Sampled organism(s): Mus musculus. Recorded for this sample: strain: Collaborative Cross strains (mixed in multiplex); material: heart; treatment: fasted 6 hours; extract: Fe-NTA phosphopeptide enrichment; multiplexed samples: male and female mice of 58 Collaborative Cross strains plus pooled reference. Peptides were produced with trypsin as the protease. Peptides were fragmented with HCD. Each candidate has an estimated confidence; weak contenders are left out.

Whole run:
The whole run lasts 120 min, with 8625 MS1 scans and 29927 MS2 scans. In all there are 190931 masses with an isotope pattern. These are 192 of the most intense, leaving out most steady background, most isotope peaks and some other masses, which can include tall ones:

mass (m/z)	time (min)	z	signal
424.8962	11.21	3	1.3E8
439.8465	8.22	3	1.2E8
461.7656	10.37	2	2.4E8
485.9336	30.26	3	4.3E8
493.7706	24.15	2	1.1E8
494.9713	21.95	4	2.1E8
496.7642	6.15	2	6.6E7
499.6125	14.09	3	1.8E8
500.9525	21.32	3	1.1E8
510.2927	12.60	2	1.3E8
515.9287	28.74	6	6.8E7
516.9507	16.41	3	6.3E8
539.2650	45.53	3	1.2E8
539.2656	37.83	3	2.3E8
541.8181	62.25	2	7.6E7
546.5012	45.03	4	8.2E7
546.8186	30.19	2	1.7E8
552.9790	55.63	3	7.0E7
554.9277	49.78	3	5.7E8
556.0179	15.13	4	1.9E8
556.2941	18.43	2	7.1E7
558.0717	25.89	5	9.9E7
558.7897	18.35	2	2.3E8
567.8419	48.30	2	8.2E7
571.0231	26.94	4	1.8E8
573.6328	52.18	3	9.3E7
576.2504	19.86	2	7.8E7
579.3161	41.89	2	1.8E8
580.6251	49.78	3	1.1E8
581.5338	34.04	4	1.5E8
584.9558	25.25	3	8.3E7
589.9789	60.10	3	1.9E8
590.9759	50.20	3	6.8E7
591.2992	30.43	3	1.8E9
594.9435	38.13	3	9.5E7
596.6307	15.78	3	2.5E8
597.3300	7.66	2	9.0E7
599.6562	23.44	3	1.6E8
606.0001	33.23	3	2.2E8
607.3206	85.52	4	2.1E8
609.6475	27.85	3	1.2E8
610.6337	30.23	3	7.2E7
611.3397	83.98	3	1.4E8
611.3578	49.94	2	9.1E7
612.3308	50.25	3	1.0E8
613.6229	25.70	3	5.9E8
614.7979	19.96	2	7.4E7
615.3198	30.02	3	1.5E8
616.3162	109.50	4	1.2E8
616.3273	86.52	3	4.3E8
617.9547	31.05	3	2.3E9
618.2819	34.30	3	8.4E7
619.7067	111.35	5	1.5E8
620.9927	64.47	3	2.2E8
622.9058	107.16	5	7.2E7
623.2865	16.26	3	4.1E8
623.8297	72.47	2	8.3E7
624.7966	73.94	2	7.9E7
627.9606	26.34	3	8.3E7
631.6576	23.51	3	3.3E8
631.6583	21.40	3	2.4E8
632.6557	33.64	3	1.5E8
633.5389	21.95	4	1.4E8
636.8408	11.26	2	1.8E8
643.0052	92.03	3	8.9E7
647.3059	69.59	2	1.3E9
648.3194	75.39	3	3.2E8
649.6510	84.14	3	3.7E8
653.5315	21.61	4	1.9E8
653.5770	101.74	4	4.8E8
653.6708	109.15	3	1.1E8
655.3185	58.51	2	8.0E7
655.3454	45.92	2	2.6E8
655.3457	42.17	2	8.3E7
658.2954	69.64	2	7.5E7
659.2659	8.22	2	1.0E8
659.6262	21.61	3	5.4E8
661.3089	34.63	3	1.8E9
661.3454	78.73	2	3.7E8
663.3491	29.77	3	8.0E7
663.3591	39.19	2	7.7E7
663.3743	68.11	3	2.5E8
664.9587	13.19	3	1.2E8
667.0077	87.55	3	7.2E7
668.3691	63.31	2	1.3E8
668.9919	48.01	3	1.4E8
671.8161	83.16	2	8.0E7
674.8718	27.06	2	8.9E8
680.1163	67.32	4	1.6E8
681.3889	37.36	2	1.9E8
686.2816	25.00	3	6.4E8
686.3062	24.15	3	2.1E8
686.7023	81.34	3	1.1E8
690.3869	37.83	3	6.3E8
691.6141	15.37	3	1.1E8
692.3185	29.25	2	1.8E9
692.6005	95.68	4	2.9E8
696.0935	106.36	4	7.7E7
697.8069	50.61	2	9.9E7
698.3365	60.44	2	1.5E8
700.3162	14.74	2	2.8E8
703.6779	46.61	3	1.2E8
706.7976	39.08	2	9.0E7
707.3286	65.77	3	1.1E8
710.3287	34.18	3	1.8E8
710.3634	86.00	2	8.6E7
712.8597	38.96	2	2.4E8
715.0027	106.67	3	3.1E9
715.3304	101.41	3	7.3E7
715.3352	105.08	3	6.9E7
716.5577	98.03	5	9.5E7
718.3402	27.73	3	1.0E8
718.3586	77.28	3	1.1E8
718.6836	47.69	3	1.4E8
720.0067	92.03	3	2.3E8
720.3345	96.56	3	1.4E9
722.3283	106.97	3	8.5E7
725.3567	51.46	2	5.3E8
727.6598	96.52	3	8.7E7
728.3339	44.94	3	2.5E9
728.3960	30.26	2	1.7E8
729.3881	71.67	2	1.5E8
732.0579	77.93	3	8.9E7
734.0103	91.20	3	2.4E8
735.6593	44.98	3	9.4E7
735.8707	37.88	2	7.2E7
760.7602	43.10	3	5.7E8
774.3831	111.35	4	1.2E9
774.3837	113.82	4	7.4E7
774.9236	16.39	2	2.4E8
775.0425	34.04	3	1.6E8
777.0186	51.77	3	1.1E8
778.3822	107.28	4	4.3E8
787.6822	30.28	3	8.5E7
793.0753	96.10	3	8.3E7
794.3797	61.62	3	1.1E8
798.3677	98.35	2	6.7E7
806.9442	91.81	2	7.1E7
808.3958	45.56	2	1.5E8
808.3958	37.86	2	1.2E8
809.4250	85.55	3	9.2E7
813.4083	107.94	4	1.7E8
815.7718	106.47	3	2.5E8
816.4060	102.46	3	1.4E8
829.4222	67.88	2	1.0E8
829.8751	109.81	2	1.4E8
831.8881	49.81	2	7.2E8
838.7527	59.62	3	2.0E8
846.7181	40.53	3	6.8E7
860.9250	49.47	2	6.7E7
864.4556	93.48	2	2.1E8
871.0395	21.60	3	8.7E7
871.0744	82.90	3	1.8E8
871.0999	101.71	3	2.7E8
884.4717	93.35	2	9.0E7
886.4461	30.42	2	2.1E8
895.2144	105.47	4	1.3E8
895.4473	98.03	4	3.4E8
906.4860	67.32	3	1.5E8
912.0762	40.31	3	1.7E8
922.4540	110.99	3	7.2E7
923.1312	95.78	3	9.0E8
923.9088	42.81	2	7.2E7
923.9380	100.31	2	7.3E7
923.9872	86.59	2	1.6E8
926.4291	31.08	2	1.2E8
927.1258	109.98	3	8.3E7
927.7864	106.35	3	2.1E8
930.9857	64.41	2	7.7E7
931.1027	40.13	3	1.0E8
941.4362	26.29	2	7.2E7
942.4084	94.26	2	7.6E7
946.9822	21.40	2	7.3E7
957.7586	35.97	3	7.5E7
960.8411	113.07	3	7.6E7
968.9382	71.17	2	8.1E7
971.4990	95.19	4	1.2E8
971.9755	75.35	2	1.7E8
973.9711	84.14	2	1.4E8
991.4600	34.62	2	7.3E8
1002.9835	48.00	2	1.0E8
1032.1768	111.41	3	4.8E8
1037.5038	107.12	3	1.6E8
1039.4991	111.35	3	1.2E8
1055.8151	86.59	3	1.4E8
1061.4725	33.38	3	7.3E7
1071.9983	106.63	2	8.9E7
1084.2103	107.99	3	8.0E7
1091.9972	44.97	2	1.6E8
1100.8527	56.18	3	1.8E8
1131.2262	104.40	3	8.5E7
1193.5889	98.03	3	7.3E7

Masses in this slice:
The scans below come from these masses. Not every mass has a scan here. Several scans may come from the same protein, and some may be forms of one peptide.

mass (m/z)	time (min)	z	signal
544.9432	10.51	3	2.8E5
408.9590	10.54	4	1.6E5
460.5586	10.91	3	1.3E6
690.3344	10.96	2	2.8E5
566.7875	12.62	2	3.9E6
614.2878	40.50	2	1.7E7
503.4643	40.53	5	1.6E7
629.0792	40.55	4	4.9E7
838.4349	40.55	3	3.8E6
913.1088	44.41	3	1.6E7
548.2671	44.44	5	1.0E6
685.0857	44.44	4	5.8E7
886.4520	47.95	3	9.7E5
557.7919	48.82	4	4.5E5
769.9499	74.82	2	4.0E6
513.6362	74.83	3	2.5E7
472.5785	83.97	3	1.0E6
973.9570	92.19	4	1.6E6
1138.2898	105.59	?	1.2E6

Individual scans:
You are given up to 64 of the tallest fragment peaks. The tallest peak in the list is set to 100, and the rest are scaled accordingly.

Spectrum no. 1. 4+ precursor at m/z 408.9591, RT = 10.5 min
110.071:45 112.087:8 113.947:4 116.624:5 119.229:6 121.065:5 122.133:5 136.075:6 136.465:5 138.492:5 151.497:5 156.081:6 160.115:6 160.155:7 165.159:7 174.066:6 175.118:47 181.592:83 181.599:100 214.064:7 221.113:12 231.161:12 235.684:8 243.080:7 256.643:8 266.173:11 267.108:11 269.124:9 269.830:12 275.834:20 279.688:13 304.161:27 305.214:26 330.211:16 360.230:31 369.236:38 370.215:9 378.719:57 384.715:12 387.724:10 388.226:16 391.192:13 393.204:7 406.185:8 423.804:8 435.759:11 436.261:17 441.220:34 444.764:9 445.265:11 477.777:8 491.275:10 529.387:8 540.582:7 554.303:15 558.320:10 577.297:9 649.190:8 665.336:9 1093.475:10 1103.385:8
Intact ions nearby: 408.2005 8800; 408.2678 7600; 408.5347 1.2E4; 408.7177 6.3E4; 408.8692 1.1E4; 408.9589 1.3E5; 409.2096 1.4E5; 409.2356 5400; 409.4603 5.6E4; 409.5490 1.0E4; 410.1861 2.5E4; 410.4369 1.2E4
Ion assignments:
| m/z | ion |
|---|---|
| 110.071 | Imm-H |
| 112.087 | Imm-R-17 |
| 175.118 | y1 |
| 221.113 | y3^2+ |
| 279.688 | b2^2+ |
| 304.161 | y2 |
| 305.214 | cleaved tag |
| 378.719 | b4-98^2+ |
| 441.220 | y3 |
| 491.275 | b6-98^2+ |
| 554.303 | y4 |
| 665.336 | b8^2+ |
Proposed peptide: (tmtpro)-PRES(ph)PQLHER, 0.99
Protein: Junctophilin-2 (Jph2, Q9ET78)

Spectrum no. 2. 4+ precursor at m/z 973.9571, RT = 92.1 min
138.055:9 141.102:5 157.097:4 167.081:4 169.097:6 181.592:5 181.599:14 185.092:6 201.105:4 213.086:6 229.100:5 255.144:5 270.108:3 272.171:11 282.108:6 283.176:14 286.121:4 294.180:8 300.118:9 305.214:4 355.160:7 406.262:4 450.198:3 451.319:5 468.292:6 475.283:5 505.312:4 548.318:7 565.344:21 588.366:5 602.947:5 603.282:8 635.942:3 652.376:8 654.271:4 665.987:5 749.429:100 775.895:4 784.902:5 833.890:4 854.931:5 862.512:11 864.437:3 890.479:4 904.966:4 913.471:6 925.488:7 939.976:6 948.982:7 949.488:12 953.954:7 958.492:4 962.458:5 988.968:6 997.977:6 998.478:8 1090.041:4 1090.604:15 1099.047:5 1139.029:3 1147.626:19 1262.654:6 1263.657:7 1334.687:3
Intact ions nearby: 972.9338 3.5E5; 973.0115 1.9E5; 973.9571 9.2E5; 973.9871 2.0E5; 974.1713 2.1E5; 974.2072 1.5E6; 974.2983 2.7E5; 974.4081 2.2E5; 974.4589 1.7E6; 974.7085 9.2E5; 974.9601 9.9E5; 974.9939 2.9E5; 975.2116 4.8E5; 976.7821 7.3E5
Ion assignments:
| m/z | ion |
|---|---|
| 141.102 | internal AP-28 |
| 157.097 | internal PS-28 |
| 167.081 | internal PS-18 |
| 169.097 | internal AP |
| 185.092 | internal PS |
| 201.105 | internal PM-28 |
| 213.086 | internal PD |
| 229.100 | internal PM |
| 255.144 | y2-17 |
| 270.108 | internal DGP |
| 272.171 | y2 |
| 283.176 | y5^2+ |
| 286.121 | internal GPM |
| 294.180 | internal PPV |
| 305.214 | cleaved tag |
| 355.160 | internal PAAD |
| 406.262 | b1 |
| 468.292 | y4 |
| 475.283 | b2-98 |
| 548.318 | y5-17 |
| 565.344 | y5 |
| 588.366 | b3-98 |
| 652.376 | y6 |
| 749.429 | y7 |
| 833.890 | b12-18^2+ |
| 862.512 | y8 |
| 962.458 | b15-18^2+ |
| 997.977 | b16-18^2+ |
| 998.478 | b16-18^2+ 13C |
| 1090.604 | y10 |
| 1147.626 | y11 |
| 1262.654 | y12 |
| 1263.657 | y12 13C |
Proposed peptide: (tmtpro)-TS(ph)LSSLRSEHSN(deam)GTVAPDS(ph)PAADGPMLPSPPVPR, 0.85
Protein: Junctophilin-2 (Jph2, Q9ET78)

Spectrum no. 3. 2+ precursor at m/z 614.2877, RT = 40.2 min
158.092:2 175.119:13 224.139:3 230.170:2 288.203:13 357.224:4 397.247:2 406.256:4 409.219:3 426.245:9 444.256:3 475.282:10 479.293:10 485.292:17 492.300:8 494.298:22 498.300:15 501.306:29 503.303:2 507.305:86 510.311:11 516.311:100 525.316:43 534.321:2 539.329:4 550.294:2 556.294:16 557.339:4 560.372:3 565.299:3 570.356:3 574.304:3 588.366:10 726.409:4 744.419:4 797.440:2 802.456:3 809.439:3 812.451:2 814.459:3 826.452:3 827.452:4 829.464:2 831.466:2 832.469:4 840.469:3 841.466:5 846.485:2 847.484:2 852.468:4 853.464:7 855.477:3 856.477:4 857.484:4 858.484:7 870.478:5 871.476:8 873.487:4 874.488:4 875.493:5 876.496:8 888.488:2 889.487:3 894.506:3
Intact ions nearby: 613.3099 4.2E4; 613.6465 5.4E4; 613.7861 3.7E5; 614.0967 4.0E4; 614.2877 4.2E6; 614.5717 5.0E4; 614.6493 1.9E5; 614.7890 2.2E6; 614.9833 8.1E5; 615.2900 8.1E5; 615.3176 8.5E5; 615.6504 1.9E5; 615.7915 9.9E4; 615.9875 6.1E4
Ion assignments:
| m/z | ion |
|---|---|
| 158.092 | y1-17 |
| 175.119 | y1 |
| 288.203 | y2 |
| 357.224 | y3-98 |
| 406.256 | b1 |
| 444.256 | y4-98 |
| 475.282 | b2-98 |
| 557.339 | y5-98 |
| 565.299 | p-98^2+ |
| 588.366 | b3-98 |
Proposed peptide: (tmtpro)-TS(ph)LSS(ph)LR, 0.60
Protein: Junctophilin-2 (Jph2, Q9ET78), if the peptide is right

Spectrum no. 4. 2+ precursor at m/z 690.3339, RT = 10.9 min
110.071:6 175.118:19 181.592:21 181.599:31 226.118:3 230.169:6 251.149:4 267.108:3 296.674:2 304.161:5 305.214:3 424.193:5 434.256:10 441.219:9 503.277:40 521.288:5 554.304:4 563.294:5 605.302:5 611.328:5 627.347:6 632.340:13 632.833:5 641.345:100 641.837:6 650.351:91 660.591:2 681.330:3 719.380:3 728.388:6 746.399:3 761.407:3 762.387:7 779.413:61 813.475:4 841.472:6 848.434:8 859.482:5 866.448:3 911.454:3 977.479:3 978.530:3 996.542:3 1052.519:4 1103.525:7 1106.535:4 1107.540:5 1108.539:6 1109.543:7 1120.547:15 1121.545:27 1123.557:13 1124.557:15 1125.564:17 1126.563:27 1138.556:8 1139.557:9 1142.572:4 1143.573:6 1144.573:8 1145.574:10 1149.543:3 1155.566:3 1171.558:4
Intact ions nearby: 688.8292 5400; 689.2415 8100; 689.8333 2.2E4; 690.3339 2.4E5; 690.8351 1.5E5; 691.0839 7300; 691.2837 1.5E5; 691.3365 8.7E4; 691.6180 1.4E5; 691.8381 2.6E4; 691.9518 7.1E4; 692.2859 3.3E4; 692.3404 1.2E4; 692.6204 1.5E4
Relative to scan 1, the neutral mass is about 253.15 Da lighter. Shared peaks include that scan's y1, y2, y3 and y4.
Ion assignments:
| m/z | ion |
|---|---|
| 110.071 | Imm-H |
| 175.118 | y1 |
| 304.161 | y2 |
| 305.214 | cleaved tag |
| 424.193 | y3-17 |
| 434.256 | b1 |
| 441.219 | y3 |
| 503.277 | b2-98 |
| 554.304 | y4 |
| 605.302 | internal PQLHE |
| 641.345 | p-98^2+ |
| 681.330 | p-18^2+ |
| 728.388 | b4-98 |
| 761.407 | y6-18 |
| 762.387 | y6-17 |
| 779.413 | y6 |
| 841.472 | b5-98 |
| 848.434 | y7-98 |
| 978.530 | b6-98 |
Proposed peptide: (tmtpro)-ES(ph)PQLHER, 0.99
Protein: Junctophilin-2 (Jph2, Q9ET78)

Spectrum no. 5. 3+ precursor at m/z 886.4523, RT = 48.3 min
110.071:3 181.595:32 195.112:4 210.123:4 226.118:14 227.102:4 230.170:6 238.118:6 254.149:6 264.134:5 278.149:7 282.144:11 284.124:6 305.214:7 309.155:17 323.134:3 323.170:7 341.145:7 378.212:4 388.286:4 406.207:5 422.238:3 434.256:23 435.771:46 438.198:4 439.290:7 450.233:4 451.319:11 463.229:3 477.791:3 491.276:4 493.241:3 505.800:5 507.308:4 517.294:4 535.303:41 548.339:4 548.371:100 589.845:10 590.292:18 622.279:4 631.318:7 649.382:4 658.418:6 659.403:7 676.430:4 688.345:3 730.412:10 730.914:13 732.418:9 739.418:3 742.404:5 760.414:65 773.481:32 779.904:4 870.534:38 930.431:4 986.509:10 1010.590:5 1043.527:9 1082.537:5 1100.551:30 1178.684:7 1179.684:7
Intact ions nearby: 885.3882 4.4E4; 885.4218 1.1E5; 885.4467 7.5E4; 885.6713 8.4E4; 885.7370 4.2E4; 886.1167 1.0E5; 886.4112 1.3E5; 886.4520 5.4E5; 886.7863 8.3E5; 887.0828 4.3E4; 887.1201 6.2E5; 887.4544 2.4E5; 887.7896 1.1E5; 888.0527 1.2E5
Ion assignments:
| m/z | ion |
|---|---|
| 195.112 | internal PP |
| 226.118 | internal PQ |
| 227.102 | internal PE |
| 264.134 | internal PPS-18 |
| 282.144 | internal PPS |
| 284.124 | internal PEG |
| 305.214 | cleaved tag |
| 309.155 | internal GGPP |
| 323.170 | internal PQP |
| 341.145 | internal PEGG |
| 434.256 | b1 |
| 435.771 | y5^2+ |
| 438.198 | internal PEGGP |
| 450.233 | internal PPSPA |
| 451.319 | y1 |
| 505.800 | y7-98^2+ |
| 507.308 | a2 |
| 517.294 | b2-18 |
| 535.303 | b2 |
| 548.371 | y2 |
| 589.845 | y9-98^2+ |
| 658.418 | y3-18 |
| 659.403 | y3-17 |
| 676.430 | y3 |
| 730.412 | y12-98^2+ |
| 730.914 | y12-98^2+ 13C |
| 732.418 | a4 |
| 742.404 | b4-18 |
| 760.414 | b4 |
| 773.481 | y4 |
| 870.534 | y5 |
| 986.509 | b6 |
| 1010.590 | y7-98 |
| 1043.527 | b7 |
| 1082.537 | b8-18 |
| 1100.551 | b8 |
| 1178.684 | y9-98 |
| 1179.684 | y9-98 13C |
Proposed peptide: (tmtpro)-ETPQPEGGPPSPAGT(ph)PPQPK(tmtpro), 0.98
Protein: Junctophilin-2 (Jph2, Q9ET78)

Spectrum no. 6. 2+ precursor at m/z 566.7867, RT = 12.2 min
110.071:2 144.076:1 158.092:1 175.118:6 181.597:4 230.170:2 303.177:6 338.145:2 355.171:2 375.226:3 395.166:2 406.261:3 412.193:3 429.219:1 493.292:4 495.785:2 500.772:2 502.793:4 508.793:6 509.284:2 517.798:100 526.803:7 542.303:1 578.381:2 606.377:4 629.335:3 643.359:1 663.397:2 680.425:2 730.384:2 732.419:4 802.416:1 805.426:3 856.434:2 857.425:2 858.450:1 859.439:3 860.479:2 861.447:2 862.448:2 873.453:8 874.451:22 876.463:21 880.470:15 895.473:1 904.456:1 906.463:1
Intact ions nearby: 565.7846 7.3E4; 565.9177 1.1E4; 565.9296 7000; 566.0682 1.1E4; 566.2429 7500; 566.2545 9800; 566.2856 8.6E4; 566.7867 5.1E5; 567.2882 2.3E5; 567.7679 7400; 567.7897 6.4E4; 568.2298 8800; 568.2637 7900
Ion assignments:
| m/z | ion |
|---|---|
| 158.092 | y1-17 |
| 175.118 | y1 |
| 303.177 | y2 |
| 406.261 | b1 |
| 429.219 | y4-98 |
| 493.292 | b2 |
| 517.798 | p-98^2+ |
| 542.303 | y5-98 |
| 578.381 | a3 |
| 606.377 | b3 |
| 629.335 | y6-98 |
| 663.397 | b4 |
| 732.419 | b5-98 |
| 860.479 | b6-98 |
Proposed peptide: (tmtpro)-TSLGS(ph)QR, 0.99
Protein: Junctophilin-2 (Jph2, Q9ET78)

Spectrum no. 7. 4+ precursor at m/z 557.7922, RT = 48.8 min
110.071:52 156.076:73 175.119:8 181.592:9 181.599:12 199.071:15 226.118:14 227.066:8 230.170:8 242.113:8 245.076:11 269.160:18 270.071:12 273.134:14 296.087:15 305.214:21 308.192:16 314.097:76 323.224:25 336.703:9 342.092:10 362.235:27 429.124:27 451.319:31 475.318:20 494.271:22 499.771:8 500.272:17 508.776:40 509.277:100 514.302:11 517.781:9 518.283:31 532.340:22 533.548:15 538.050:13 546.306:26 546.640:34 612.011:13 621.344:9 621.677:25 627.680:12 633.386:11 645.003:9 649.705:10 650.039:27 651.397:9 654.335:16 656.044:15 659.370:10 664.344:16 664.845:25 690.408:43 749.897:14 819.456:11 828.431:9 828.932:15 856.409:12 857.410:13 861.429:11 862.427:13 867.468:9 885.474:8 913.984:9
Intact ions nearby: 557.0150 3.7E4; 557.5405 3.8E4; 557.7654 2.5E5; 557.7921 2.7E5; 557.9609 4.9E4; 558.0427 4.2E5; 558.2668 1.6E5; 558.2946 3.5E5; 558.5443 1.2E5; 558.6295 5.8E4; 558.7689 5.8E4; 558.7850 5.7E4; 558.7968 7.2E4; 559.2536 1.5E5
Ion assignments:
| m/z | ion |
|---|---|
| 110.071 | Imm-H |
| 156.076 | y1 |
| 269.160 | y2 |
| 305.214 | cleaved tag |
| 362.235 | b1 |
| 475.318 | b2 |
| 494.271 | y4 |
| 532.340 | b3 |
| 633.386 | b4 |
| 664.344 | y11-98^2+ |
| 664.845 | y11-98^2+ 13C |
| 690.408 | b5 |
| 828.431 | y15-98^2+ |
| 828.932 | y15-98^2+ 13C |
Proposed peptide: (tmtpro)-GLGTGLPERPRES(ph)PQLH, 0.99
Protein: Junctophilin-2 (Jph2, Q9ET78)

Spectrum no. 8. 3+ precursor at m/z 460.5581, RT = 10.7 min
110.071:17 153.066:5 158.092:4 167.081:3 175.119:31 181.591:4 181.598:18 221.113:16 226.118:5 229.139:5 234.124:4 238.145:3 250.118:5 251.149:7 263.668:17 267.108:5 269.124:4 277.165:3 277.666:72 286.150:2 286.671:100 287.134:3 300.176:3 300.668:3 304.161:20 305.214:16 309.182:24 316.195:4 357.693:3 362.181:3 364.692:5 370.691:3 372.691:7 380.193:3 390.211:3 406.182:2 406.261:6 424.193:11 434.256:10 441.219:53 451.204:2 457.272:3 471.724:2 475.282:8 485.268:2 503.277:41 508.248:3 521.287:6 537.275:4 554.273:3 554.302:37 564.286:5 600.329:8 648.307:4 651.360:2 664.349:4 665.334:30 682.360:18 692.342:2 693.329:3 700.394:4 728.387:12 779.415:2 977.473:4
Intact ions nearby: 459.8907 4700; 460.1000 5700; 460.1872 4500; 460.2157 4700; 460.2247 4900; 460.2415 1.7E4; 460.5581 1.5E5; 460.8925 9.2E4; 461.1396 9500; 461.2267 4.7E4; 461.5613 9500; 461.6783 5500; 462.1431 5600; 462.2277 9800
Same neutral mass as scan 4, in a different charge state and at about the same time. Shared peaks include scan 4's b1, y1, y2, y3, y4 and y6.
Ion assignments:
| m/z | ion |
|---|---|
| 110.071 | Imm-H |
| 158.092 | y1-17 |
| 175.119 | y1 |
| 221.113 | y3^2+ |
| 226.118 | internal PQ |
| 251.149 | internal LH |
| 267.108 | internal HE |
| 286.150 | y2-18 |
| 287.134 | y2-17 |
| 304.161 | y2 |
| 305.214 | cleaved tag |
| 362.181 | internal LHE-18 |
| 380.193 | internal LHE |
| 390.211 | y6^2+ |
| 406.261 | a1 |
| 424.193 | y3-17 |
| 434.256 | b1 |
| 441.219 | y3 |
| 503.277 | b2-98 |
| 508.248 | internal QLHE |
| 537.275 | y4-17 |
| 554.302 | y4 |
| 600.329 | b3-98 |
| 664.349 | y5-18 |
| 665.334 | y5-17 |
| 682.360 | y5 |
| 728.387 | b4-98 |
| 779.415 | y6 |
Proposed peptide: (tmtpro)-ES(ph)PQLHER, 0.99
Protein: Junctophilin-2 (Jph2, Q9ET78)

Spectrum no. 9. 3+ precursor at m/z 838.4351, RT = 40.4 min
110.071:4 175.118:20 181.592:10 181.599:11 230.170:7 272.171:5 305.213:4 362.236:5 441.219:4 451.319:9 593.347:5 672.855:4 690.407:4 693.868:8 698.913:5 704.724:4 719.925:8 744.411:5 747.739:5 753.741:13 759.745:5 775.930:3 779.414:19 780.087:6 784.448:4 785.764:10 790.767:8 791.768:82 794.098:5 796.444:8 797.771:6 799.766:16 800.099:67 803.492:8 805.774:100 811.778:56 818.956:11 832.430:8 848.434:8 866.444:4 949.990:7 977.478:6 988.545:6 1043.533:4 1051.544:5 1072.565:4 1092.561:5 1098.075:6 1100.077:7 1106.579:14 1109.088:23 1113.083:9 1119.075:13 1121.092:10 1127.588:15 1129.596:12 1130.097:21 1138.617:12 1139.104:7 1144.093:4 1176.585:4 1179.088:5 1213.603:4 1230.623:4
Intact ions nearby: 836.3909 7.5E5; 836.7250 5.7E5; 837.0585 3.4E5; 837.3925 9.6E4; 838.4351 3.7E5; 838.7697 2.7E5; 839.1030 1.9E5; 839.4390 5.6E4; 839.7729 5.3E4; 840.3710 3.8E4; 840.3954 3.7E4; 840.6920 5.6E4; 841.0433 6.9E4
Relative to scan 7, the neutral mass is about 285.14 Da heavier. Shared peaks include that scan's b1 and b5. Moved by the same mass: scan 7's y1 to 441.219 (y3 here), y4 to 779.414 (y6 here).
Ion assignments:
| m/z | ion |
|---|---|
| 110.071 | Imm-H |
| 175.118 | y1 |
| 305.213 | cleaved tag |
| 362.236 | b1 |
| 441.219 | y3 |
| 593.347 | b9^2+ |
| 690.407 | b5 |
| 693.868 | y11-98^2+ |
| 719.925 | b11^2+ |
| 775.930 | b12-17^2+ |
| 779.414 | y6 |
| 784.448 | b12^2+ |
| 803.492 | b6 |
| 805.774 | p-98^3+ |
| 818.956 | b13-98^2+ |
| 832.430 | p-18^3+ |
| 848.434 | y7-98 |
| 977.478 | y8-98 |
| 1230.623 | y10-98 |
Proposed peptide: (tmtpro)-GLGTGLPERPRES(ph)PQLHER, 0.99
Protein: Junctophilin-2 (Jph2, Q9ET78)

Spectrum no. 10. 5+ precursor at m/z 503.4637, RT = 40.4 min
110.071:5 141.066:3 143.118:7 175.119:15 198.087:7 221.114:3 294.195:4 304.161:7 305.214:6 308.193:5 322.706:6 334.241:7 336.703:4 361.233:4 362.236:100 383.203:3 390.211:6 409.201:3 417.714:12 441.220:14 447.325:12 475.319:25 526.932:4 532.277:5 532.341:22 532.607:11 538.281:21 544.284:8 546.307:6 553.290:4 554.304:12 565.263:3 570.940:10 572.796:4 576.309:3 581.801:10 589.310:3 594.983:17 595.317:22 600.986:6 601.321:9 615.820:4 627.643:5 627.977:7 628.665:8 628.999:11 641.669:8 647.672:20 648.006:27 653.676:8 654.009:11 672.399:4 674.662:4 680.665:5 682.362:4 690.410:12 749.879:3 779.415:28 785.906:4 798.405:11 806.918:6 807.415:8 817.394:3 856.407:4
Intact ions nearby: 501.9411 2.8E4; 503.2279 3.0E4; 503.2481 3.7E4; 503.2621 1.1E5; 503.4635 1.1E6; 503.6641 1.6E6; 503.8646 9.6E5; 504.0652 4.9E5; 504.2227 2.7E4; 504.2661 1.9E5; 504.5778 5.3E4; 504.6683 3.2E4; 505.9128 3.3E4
Same neutral mass as scan 9, in a different charge state and at about the same time. Shared peaks include that scan's b1, b5, y1, y3 and y6.
Ion assignments:
| m/z | ion |
|---|---|
| 110.071 | Imm-H |
| 175.119 | y1 |
| 221.114 | y3^2+ |
| 304.161 | y2 |
| 305.214 | cleaved tag |
| 334.241 | a1 |
| 362.236 | b1 |
| 383.203 | internal PER |
| 390.211 | y6^2+ |
| 441.220 | y3 |
| 447.325 | a2 |
| 475.319 | b2 |
| 532.341 | b3 |
| 554.304 | y4 |
| 570.940 | y13^3+ |
| 615.820 | y10-98^2+ |
| 627.643 | y15^3+ |
| 627.977 | y15^3+ 13C |
| 654.009 | b15^3+ |
| 672.399 | b5-18 |
| 682.362 | y5 |
| 690.410 | b5 |
| 779.415 | y6 |
| 806.918 | y13-98^2+ |
| 807.415 | y13-98^2+ 13C |
Proposed peptide: (tmtpro)-GLGTGLPERPRES(ph)PQLHER, 0.99
Protein: Junctophilin-2 (Jph2, Q9ET78)

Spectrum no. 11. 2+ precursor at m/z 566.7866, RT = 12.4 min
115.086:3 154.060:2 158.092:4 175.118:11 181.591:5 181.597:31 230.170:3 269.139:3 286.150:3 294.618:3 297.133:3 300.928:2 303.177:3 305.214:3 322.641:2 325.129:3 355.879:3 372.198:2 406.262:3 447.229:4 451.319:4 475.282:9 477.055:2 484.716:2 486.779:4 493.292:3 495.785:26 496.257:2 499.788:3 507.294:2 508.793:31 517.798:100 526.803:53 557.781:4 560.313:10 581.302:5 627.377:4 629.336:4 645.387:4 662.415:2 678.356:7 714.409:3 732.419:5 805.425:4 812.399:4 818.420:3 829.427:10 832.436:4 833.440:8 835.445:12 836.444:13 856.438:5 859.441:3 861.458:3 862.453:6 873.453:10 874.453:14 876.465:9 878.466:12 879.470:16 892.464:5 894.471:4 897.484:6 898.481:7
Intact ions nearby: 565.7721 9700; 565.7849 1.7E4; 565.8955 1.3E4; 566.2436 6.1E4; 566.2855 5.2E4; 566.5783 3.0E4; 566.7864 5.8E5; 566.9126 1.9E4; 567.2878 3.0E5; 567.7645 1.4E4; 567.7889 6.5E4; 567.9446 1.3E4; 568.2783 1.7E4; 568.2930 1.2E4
The same precursor as scan 6 and at about the same time. A modification may sit on another residue here, which would move the fragments between the two sites. The peaks in common include scan 6's b1, y1 and y2.
Ion assignments:
| m/z | ion |
|---|---|
| 158.092 | y1-17 |
| 175.118 | y1 |
| 286.150 | y2-17 |
| 303.177 | y2 |
| 305.214 | cleaved tag |
| 372.198 | y3-18 |
| 406.262 | b1 |
| 447.229 | y4 |
| 475.282 | b2-98 |
| 517.798 | p-98^2+ |
| 557.781 | p-18^2+ |
| 560.313 | y5 |
| 629.336 | y6-98 |
| 645.387 | b4-98 |
| 732.419 | b5-98 |
Proposed peptide: (tmtpro)-TS(ph)LGSQR, 0.98
Protein: Junctophilin-2 (Jph2, Q9ET78)

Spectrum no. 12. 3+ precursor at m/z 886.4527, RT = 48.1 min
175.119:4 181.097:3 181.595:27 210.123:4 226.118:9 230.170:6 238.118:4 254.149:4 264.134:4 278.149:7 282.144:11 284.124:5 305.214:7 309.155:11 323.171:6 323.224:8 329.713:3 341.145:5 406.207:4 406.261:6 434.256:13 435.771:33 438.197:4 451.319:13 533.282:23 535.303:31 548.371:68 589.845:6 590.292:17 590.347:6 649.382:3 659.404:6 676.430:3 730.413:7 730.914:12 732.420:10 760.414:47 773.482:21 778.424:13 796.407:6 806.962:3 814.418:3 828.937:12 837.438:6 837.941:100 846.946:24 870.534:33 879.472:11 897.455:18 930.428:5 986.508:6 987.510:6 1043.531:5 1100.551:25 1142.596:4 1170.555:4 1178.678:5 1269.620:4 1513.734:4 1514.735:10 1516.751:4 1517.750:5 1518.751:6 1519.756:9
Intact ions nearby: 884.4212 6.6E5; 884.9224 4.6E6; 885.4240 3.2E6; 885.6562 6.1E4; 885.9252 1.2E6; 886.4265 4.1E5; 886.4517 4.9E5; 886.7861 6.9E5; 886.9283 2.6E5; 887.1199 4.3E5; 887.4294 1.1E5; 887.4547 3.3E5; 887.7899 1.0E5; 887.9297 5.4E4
Same precursor as scan 5 and at about the same time. Recurring here: scan 5's b7, b8, y1, y2, y3, y4, y5 and y5^2+.
Ion assignments:
| m/z | ion |
|---|---|
| 226.118 | internal PQ |
| 264.134 | internal PPS-18 |
| 282.144 | internal PPS |
| 284.124 | internal PEG |
| 305.214 | cleaved tag |
| 309.155 | internal GGPP |
| 323.171 | internal PQP |
| 341.145 | internal PEGG |
| 406.261 | a1 |
| 434.256 | b1 |
| 435.771 | y5^2+ |
| 438.197 | internal PEGGP |
| 451.319 | y1 |
| 535.303 | b2 |
| 548.371 | y2 |
| 589.845 | y9-98^2+ |
| 590.347 | y9-98^2+ 13C |
| 659.404 | y3-17 |
| 676.430 | y3 |
| 730.413 | y12-98^2+ |
| 730.914 | y12-98^2+ 13C |
| 732.420 | a4 |
| 760.414 | b4 |
| 773.482 | y4 |
| 870.534 | y5 |
| 986.508 | b6 |
| 987.510 | b6 13C |
| 1043.531 | b7 |
| 1100.551 | b8 |
| 1178.678 | y9-98 |
Proposed peptide: (tmtpro)-ETPQPEGGPPSPAGT(ph)PPQPK(tmtpro), 0.95
Protein: Junctophilin-2 (Jph2, Q9ET78)

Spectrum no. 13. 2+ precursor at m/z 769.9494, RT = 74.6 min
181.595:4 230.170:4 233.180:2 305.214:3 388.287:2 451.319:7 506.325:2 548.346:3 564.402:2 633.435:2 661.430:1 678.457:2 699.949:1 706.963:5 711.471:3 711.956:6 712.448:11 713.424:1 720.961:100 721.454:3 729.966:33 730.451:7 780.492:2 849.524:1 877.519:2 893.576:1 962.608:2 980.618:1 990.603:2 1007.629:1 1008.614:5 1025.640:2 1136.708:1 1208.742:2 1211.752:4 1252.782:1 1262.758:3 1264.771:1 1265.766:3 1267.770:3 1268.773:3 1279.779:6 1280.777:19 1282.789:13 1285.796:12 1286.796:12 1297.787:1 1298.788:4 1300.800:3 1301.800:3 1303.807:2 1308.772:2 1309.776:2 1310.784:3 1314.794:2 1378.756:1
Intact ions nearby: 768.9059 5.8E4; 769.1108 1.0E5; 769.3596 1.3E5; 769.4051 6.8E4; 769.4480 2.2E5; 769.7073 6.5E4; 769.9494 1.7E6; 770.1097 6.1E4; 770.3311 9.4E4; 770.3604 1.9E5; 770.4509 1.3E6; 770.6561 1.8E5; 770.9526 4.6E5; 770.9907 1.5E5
Ion assignments:
| m/z | ion |
|---|---|
| 305.214 | cleaved tag |
| 451.319 | y1 |
| 548.346 | b2 |
| 564.402 | y2 |
| 633.435 | a3 |
| 661.430 | b3 |
| 711.471 | y3 |
| 720.961 | p-98^2+ |
| 730.451 | b4-98 |
| 780.492 | y4-98 |
| 877.519 | b5-98 |
| 893.576 | y5-98 |
| 990.603 | b6-98 |
Proposed peptide: (tmtpro)-SRLS(ph)FLK(tmtpro), 0.99
Protein: Junctophilin-2 (Jph2, Q9ET78)

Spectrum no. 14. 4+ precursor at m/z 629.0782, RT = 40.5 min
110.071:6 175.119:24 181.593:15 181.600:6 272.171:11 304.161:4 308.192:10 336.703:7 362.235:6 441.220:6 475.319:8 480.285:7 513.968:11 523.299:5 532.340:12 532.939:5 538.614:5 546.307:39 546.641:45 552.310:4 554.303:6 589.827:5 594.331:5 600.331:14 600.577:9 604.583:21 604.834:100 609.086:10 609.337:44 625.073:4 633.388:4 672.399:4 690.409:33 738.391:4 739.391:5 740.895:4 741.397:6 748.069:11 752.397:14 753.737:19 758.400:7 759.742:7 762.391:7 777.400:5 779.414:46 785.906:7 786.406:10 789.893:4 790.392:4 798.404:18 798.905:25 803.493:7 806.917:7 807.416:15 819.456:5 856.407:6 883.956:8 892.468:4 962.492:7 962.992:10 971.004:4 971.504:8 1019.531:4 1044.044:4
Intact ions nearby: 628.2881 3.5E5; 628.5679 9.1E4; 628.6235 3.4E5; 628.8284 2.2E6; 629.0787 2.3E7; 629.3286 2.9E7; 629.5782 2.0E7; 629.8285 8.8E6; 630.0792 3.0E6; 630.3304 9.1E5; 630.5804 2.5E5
The same neutral mass as scan 9, in a different charge state and at about the same time. The peaks in common include that scan's b1, b5, b6, y1, y3 and y6.
Ion assignments:
| m/z | ion |
|---|---|
| 110.071 | Imm-H |
| 175.119 | y1 |
| 304.161 | y2 |
| 362.235 | b1 |
| 441.220 | y3 |
| 475.319 | b2 |
| 480.285 | b11^3+ |
| 523.299 | b12^3+ |
| 532.340 | b3 |
| 554.303 | y4 |
| 604.583 | p-98^4+ |
| 633.388 | b4 |
| 672.399 | b5-18 |
| 690.409 | b5 |
| 762.391 | y6-17 |
| 779.414 | y6 |
| 803.493 | b6 |
| 806.917 | y13-98^2+ |
| 971.004 | y17-98^2+ |
| 971.504 | y17-98^2+ 13C |
Proposed peptide: (tmtpro)-GLGTGLPERPRES(ph)PQLHER, 0.99
Protein: Junctophilin-2 (Jph2, Q9ET78)

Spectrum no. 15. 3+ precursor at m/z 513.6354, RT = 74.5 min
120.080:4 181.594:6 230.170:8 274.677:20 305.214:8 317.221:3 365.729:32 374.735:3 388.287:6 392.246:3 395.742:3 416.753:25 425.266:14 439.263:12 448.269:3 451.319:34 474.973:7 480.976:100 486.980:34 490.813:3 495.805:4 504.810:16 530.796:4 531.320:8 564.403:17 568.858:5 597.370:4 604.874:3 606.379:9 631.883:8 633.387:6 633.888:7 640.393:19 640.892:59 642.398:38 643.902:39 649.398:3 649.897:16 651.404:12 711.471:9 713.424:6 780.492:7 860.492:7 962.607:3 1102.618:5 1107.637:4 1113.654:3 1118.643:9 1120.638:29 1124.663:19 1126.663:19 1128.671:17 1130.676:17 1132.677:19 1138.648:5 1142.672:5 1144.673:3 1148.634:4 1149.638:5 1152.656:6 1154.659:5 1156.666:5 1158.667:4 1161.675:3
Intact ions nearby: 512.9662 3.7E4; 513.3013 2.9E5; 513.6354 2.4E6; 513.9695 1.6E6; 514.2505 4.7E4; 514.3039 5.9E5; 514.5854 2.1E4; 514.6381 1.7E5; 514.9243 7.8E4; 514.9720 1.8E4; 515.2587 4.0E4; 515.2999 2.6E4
The same neutral mass as scan 13, at another charge and at about the same time. The peaks in common include that scan's y1, y2 and y3.
Ion assignments:
| m/z | ion |
|---|---|
| 120.080 | Imm-F |
| 274.677 | b2^2+ |
| 305.214 | cleaved tag |
| 365.729 | b4-98^2+ |
| 392.246 | b1 |
| 439.263 | b5-98^2+ |
| 451.319 | y1 |
| 480.976 | p-98^3+ |
| 495.805 | b6-98^2+ |
| 531.320 | b2-17 |
| 564.403 | y2 |
| 711.471 | y3 |
| 780.492 | y4-98 |
Proposed peptide: (tmtpro)-SRLS(ph)FLK(tmtpro), 0.99
Protein: Junctophilin-2 (Jph2, Q9ET78)

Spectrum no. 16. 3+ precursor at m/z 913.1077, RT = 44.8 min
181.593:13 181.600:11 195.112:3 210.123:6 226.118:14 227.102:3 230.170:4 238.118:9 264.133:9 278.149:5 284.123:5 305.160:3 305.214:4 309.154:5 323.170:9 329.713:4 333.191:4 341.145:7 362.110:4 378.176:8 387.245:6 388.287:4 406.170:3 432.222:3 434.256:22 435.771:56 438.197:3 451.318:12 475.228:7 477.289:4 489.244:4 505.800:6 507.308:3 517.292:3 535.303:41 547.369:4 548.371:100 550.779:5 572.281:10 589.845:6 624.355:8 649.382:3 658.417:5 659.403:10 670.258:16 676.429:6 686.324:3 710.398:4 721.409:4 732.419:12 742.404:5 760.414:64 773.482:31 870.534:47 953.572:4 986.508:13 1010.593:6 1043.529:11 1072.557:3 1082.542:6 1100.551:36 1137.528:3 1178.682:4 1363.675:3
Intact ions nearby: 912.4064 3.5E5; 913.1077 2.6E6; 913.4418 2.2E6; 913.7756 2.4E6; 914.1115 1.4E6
Relative to scan 12, the neutral mass is about 79.96 Da heavier. Recurring here: scan 12's b7, b8, y1, y2, y3, y4, y5 and y5^2+.
Ion assignments:
| m/z | ion |
|---|---|
| 195.112 | internal PP |
| 226.118 | internal PQ |
| 227.102 | internal PE |
| 284.123 | internal PEG |
| 305.214 | cleaved tag |
| 309.154 | internal GGPP |
| 323.170 | internal PQP |
| 341.145 | internal PEGG |
| 362.110 | internal PPS(ph) |
| 387.245 | y4^2+ |
| 434.256 | b1 |
| 435.771 | y5^2+ |
| 438.197 | internal PEGGP |
| 451.318 | y1 |
| 477.289 | y6-98^2+ |
| 505.800 | y7-98^2+ |
| 507.308 | a2 |
| 517.292 | b2-18 |
| 535.303 | b2 |
| 548.371 | y2 |
| 589.845 | y9-98^2+ |
| 658.417 | y3-18 |
| 659.403 | y3-17 |
| 676.429 | y3 |
| 732.419 | a4 |
| 742.404 | b4-18 |
| 760.414 | b4 |
| 773.482 | y4 |
| 870.534 | y5 |
| 953.572 | y6-98 |
| 986.508 | b6 |
| 1010.593 | y7-98 |
| 1043.529 | b7 |
| 1072.557 | a8 |
| 1082.542 | b8-18 |
| 1100.551 | b8 |
| 1178.682 | y9-98 |
| 1363.675 | b11-98 |
Proposed peptide: (tmtpro)-ETPQPEGGPPS(ph)PAGT(ph)PPQPK(tmtpro), 0.99
Protein: Junctophilin-2 (Jph2, Q9ET78)

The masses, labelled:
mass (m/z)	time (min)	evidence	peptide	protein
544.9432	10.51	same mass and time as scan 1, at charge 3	(tmtpro)-PRES(ph)PQLHER	Jph2
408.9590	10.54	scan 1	(tmtpro)-PRES(ph)PQLHER	Jph2
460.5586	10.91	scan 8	(tmtpro)-ES(ph)PQLHER	Jph2
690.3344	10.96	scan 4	(tmtpro)-ES(ph)PQLHER	Jph2
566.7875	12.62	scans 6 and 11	(tmtpro)-TSLGS(ph)QR	Jph2
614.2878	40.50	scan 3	(tmtpro)-TS(ph)LSS(ph)LR (uncertain)	Jph2, if the peptide is right
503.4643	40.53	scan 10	(tmtpro)-GLGTGLPERPRES(ph)PQLHER	Jph2
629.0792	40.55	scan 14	(tmtpro)-GLGTGLPERPRES(ph)PQLHER	Jph2
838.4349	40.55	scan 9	(tmtpro)-GLGTGLPERPRES(ph)PQLHER	Jph2
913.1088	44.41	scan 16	(tmtpro)-ETPQPEGGPPS(ph)PAGT(ph)PPQPK(tmtpro)	Jph2
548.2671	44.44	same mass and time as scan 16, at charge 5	(tmtpro)-ETPQPEGGPPS(ph)PAGT(ph)PPQPK(tmtpro)	Jph2
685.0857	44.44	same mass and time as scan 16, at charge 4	(tmtpro)-ETPQPEGGPPS(ph)PAGT(ph)PPQPK(tmtpro)	Jph2
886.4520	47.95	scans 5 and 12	(tmtpro)-ETPQPEGGPPSPAGT(ph)PPQPK(tmtpro)	Jph2
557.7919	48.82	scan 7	(tmtpro)-GLGTGLPERPRES(ph)PQLH	Jph2
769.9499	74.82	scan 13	(tmtpro)-SRLS(ph)FLK(tmtpro)	Jph2
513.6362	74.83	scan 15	(tmtpro)-SRLS(ph)FLK(tmtpro)	Jph2
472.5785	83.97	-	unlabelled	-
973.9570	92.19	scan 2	(tmtpro)-TS(ph)LSSLRSEHSN(deam)GTVAPDS(ph)PAADGPMLPSPPVPR	Jph2
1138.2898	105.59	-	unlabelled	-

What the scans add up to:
- Scans 1, 2, 4, 5, 6, 7, 8, 9, 10, 11, 12, 13, 14, 15 and 16: 8 peptides of Junctophilin-2 (Jph2, Q9ET78). These scans cover residues 161-194, 230-243 and 450-488 of its 696 residues. Scan 3 may belong here too.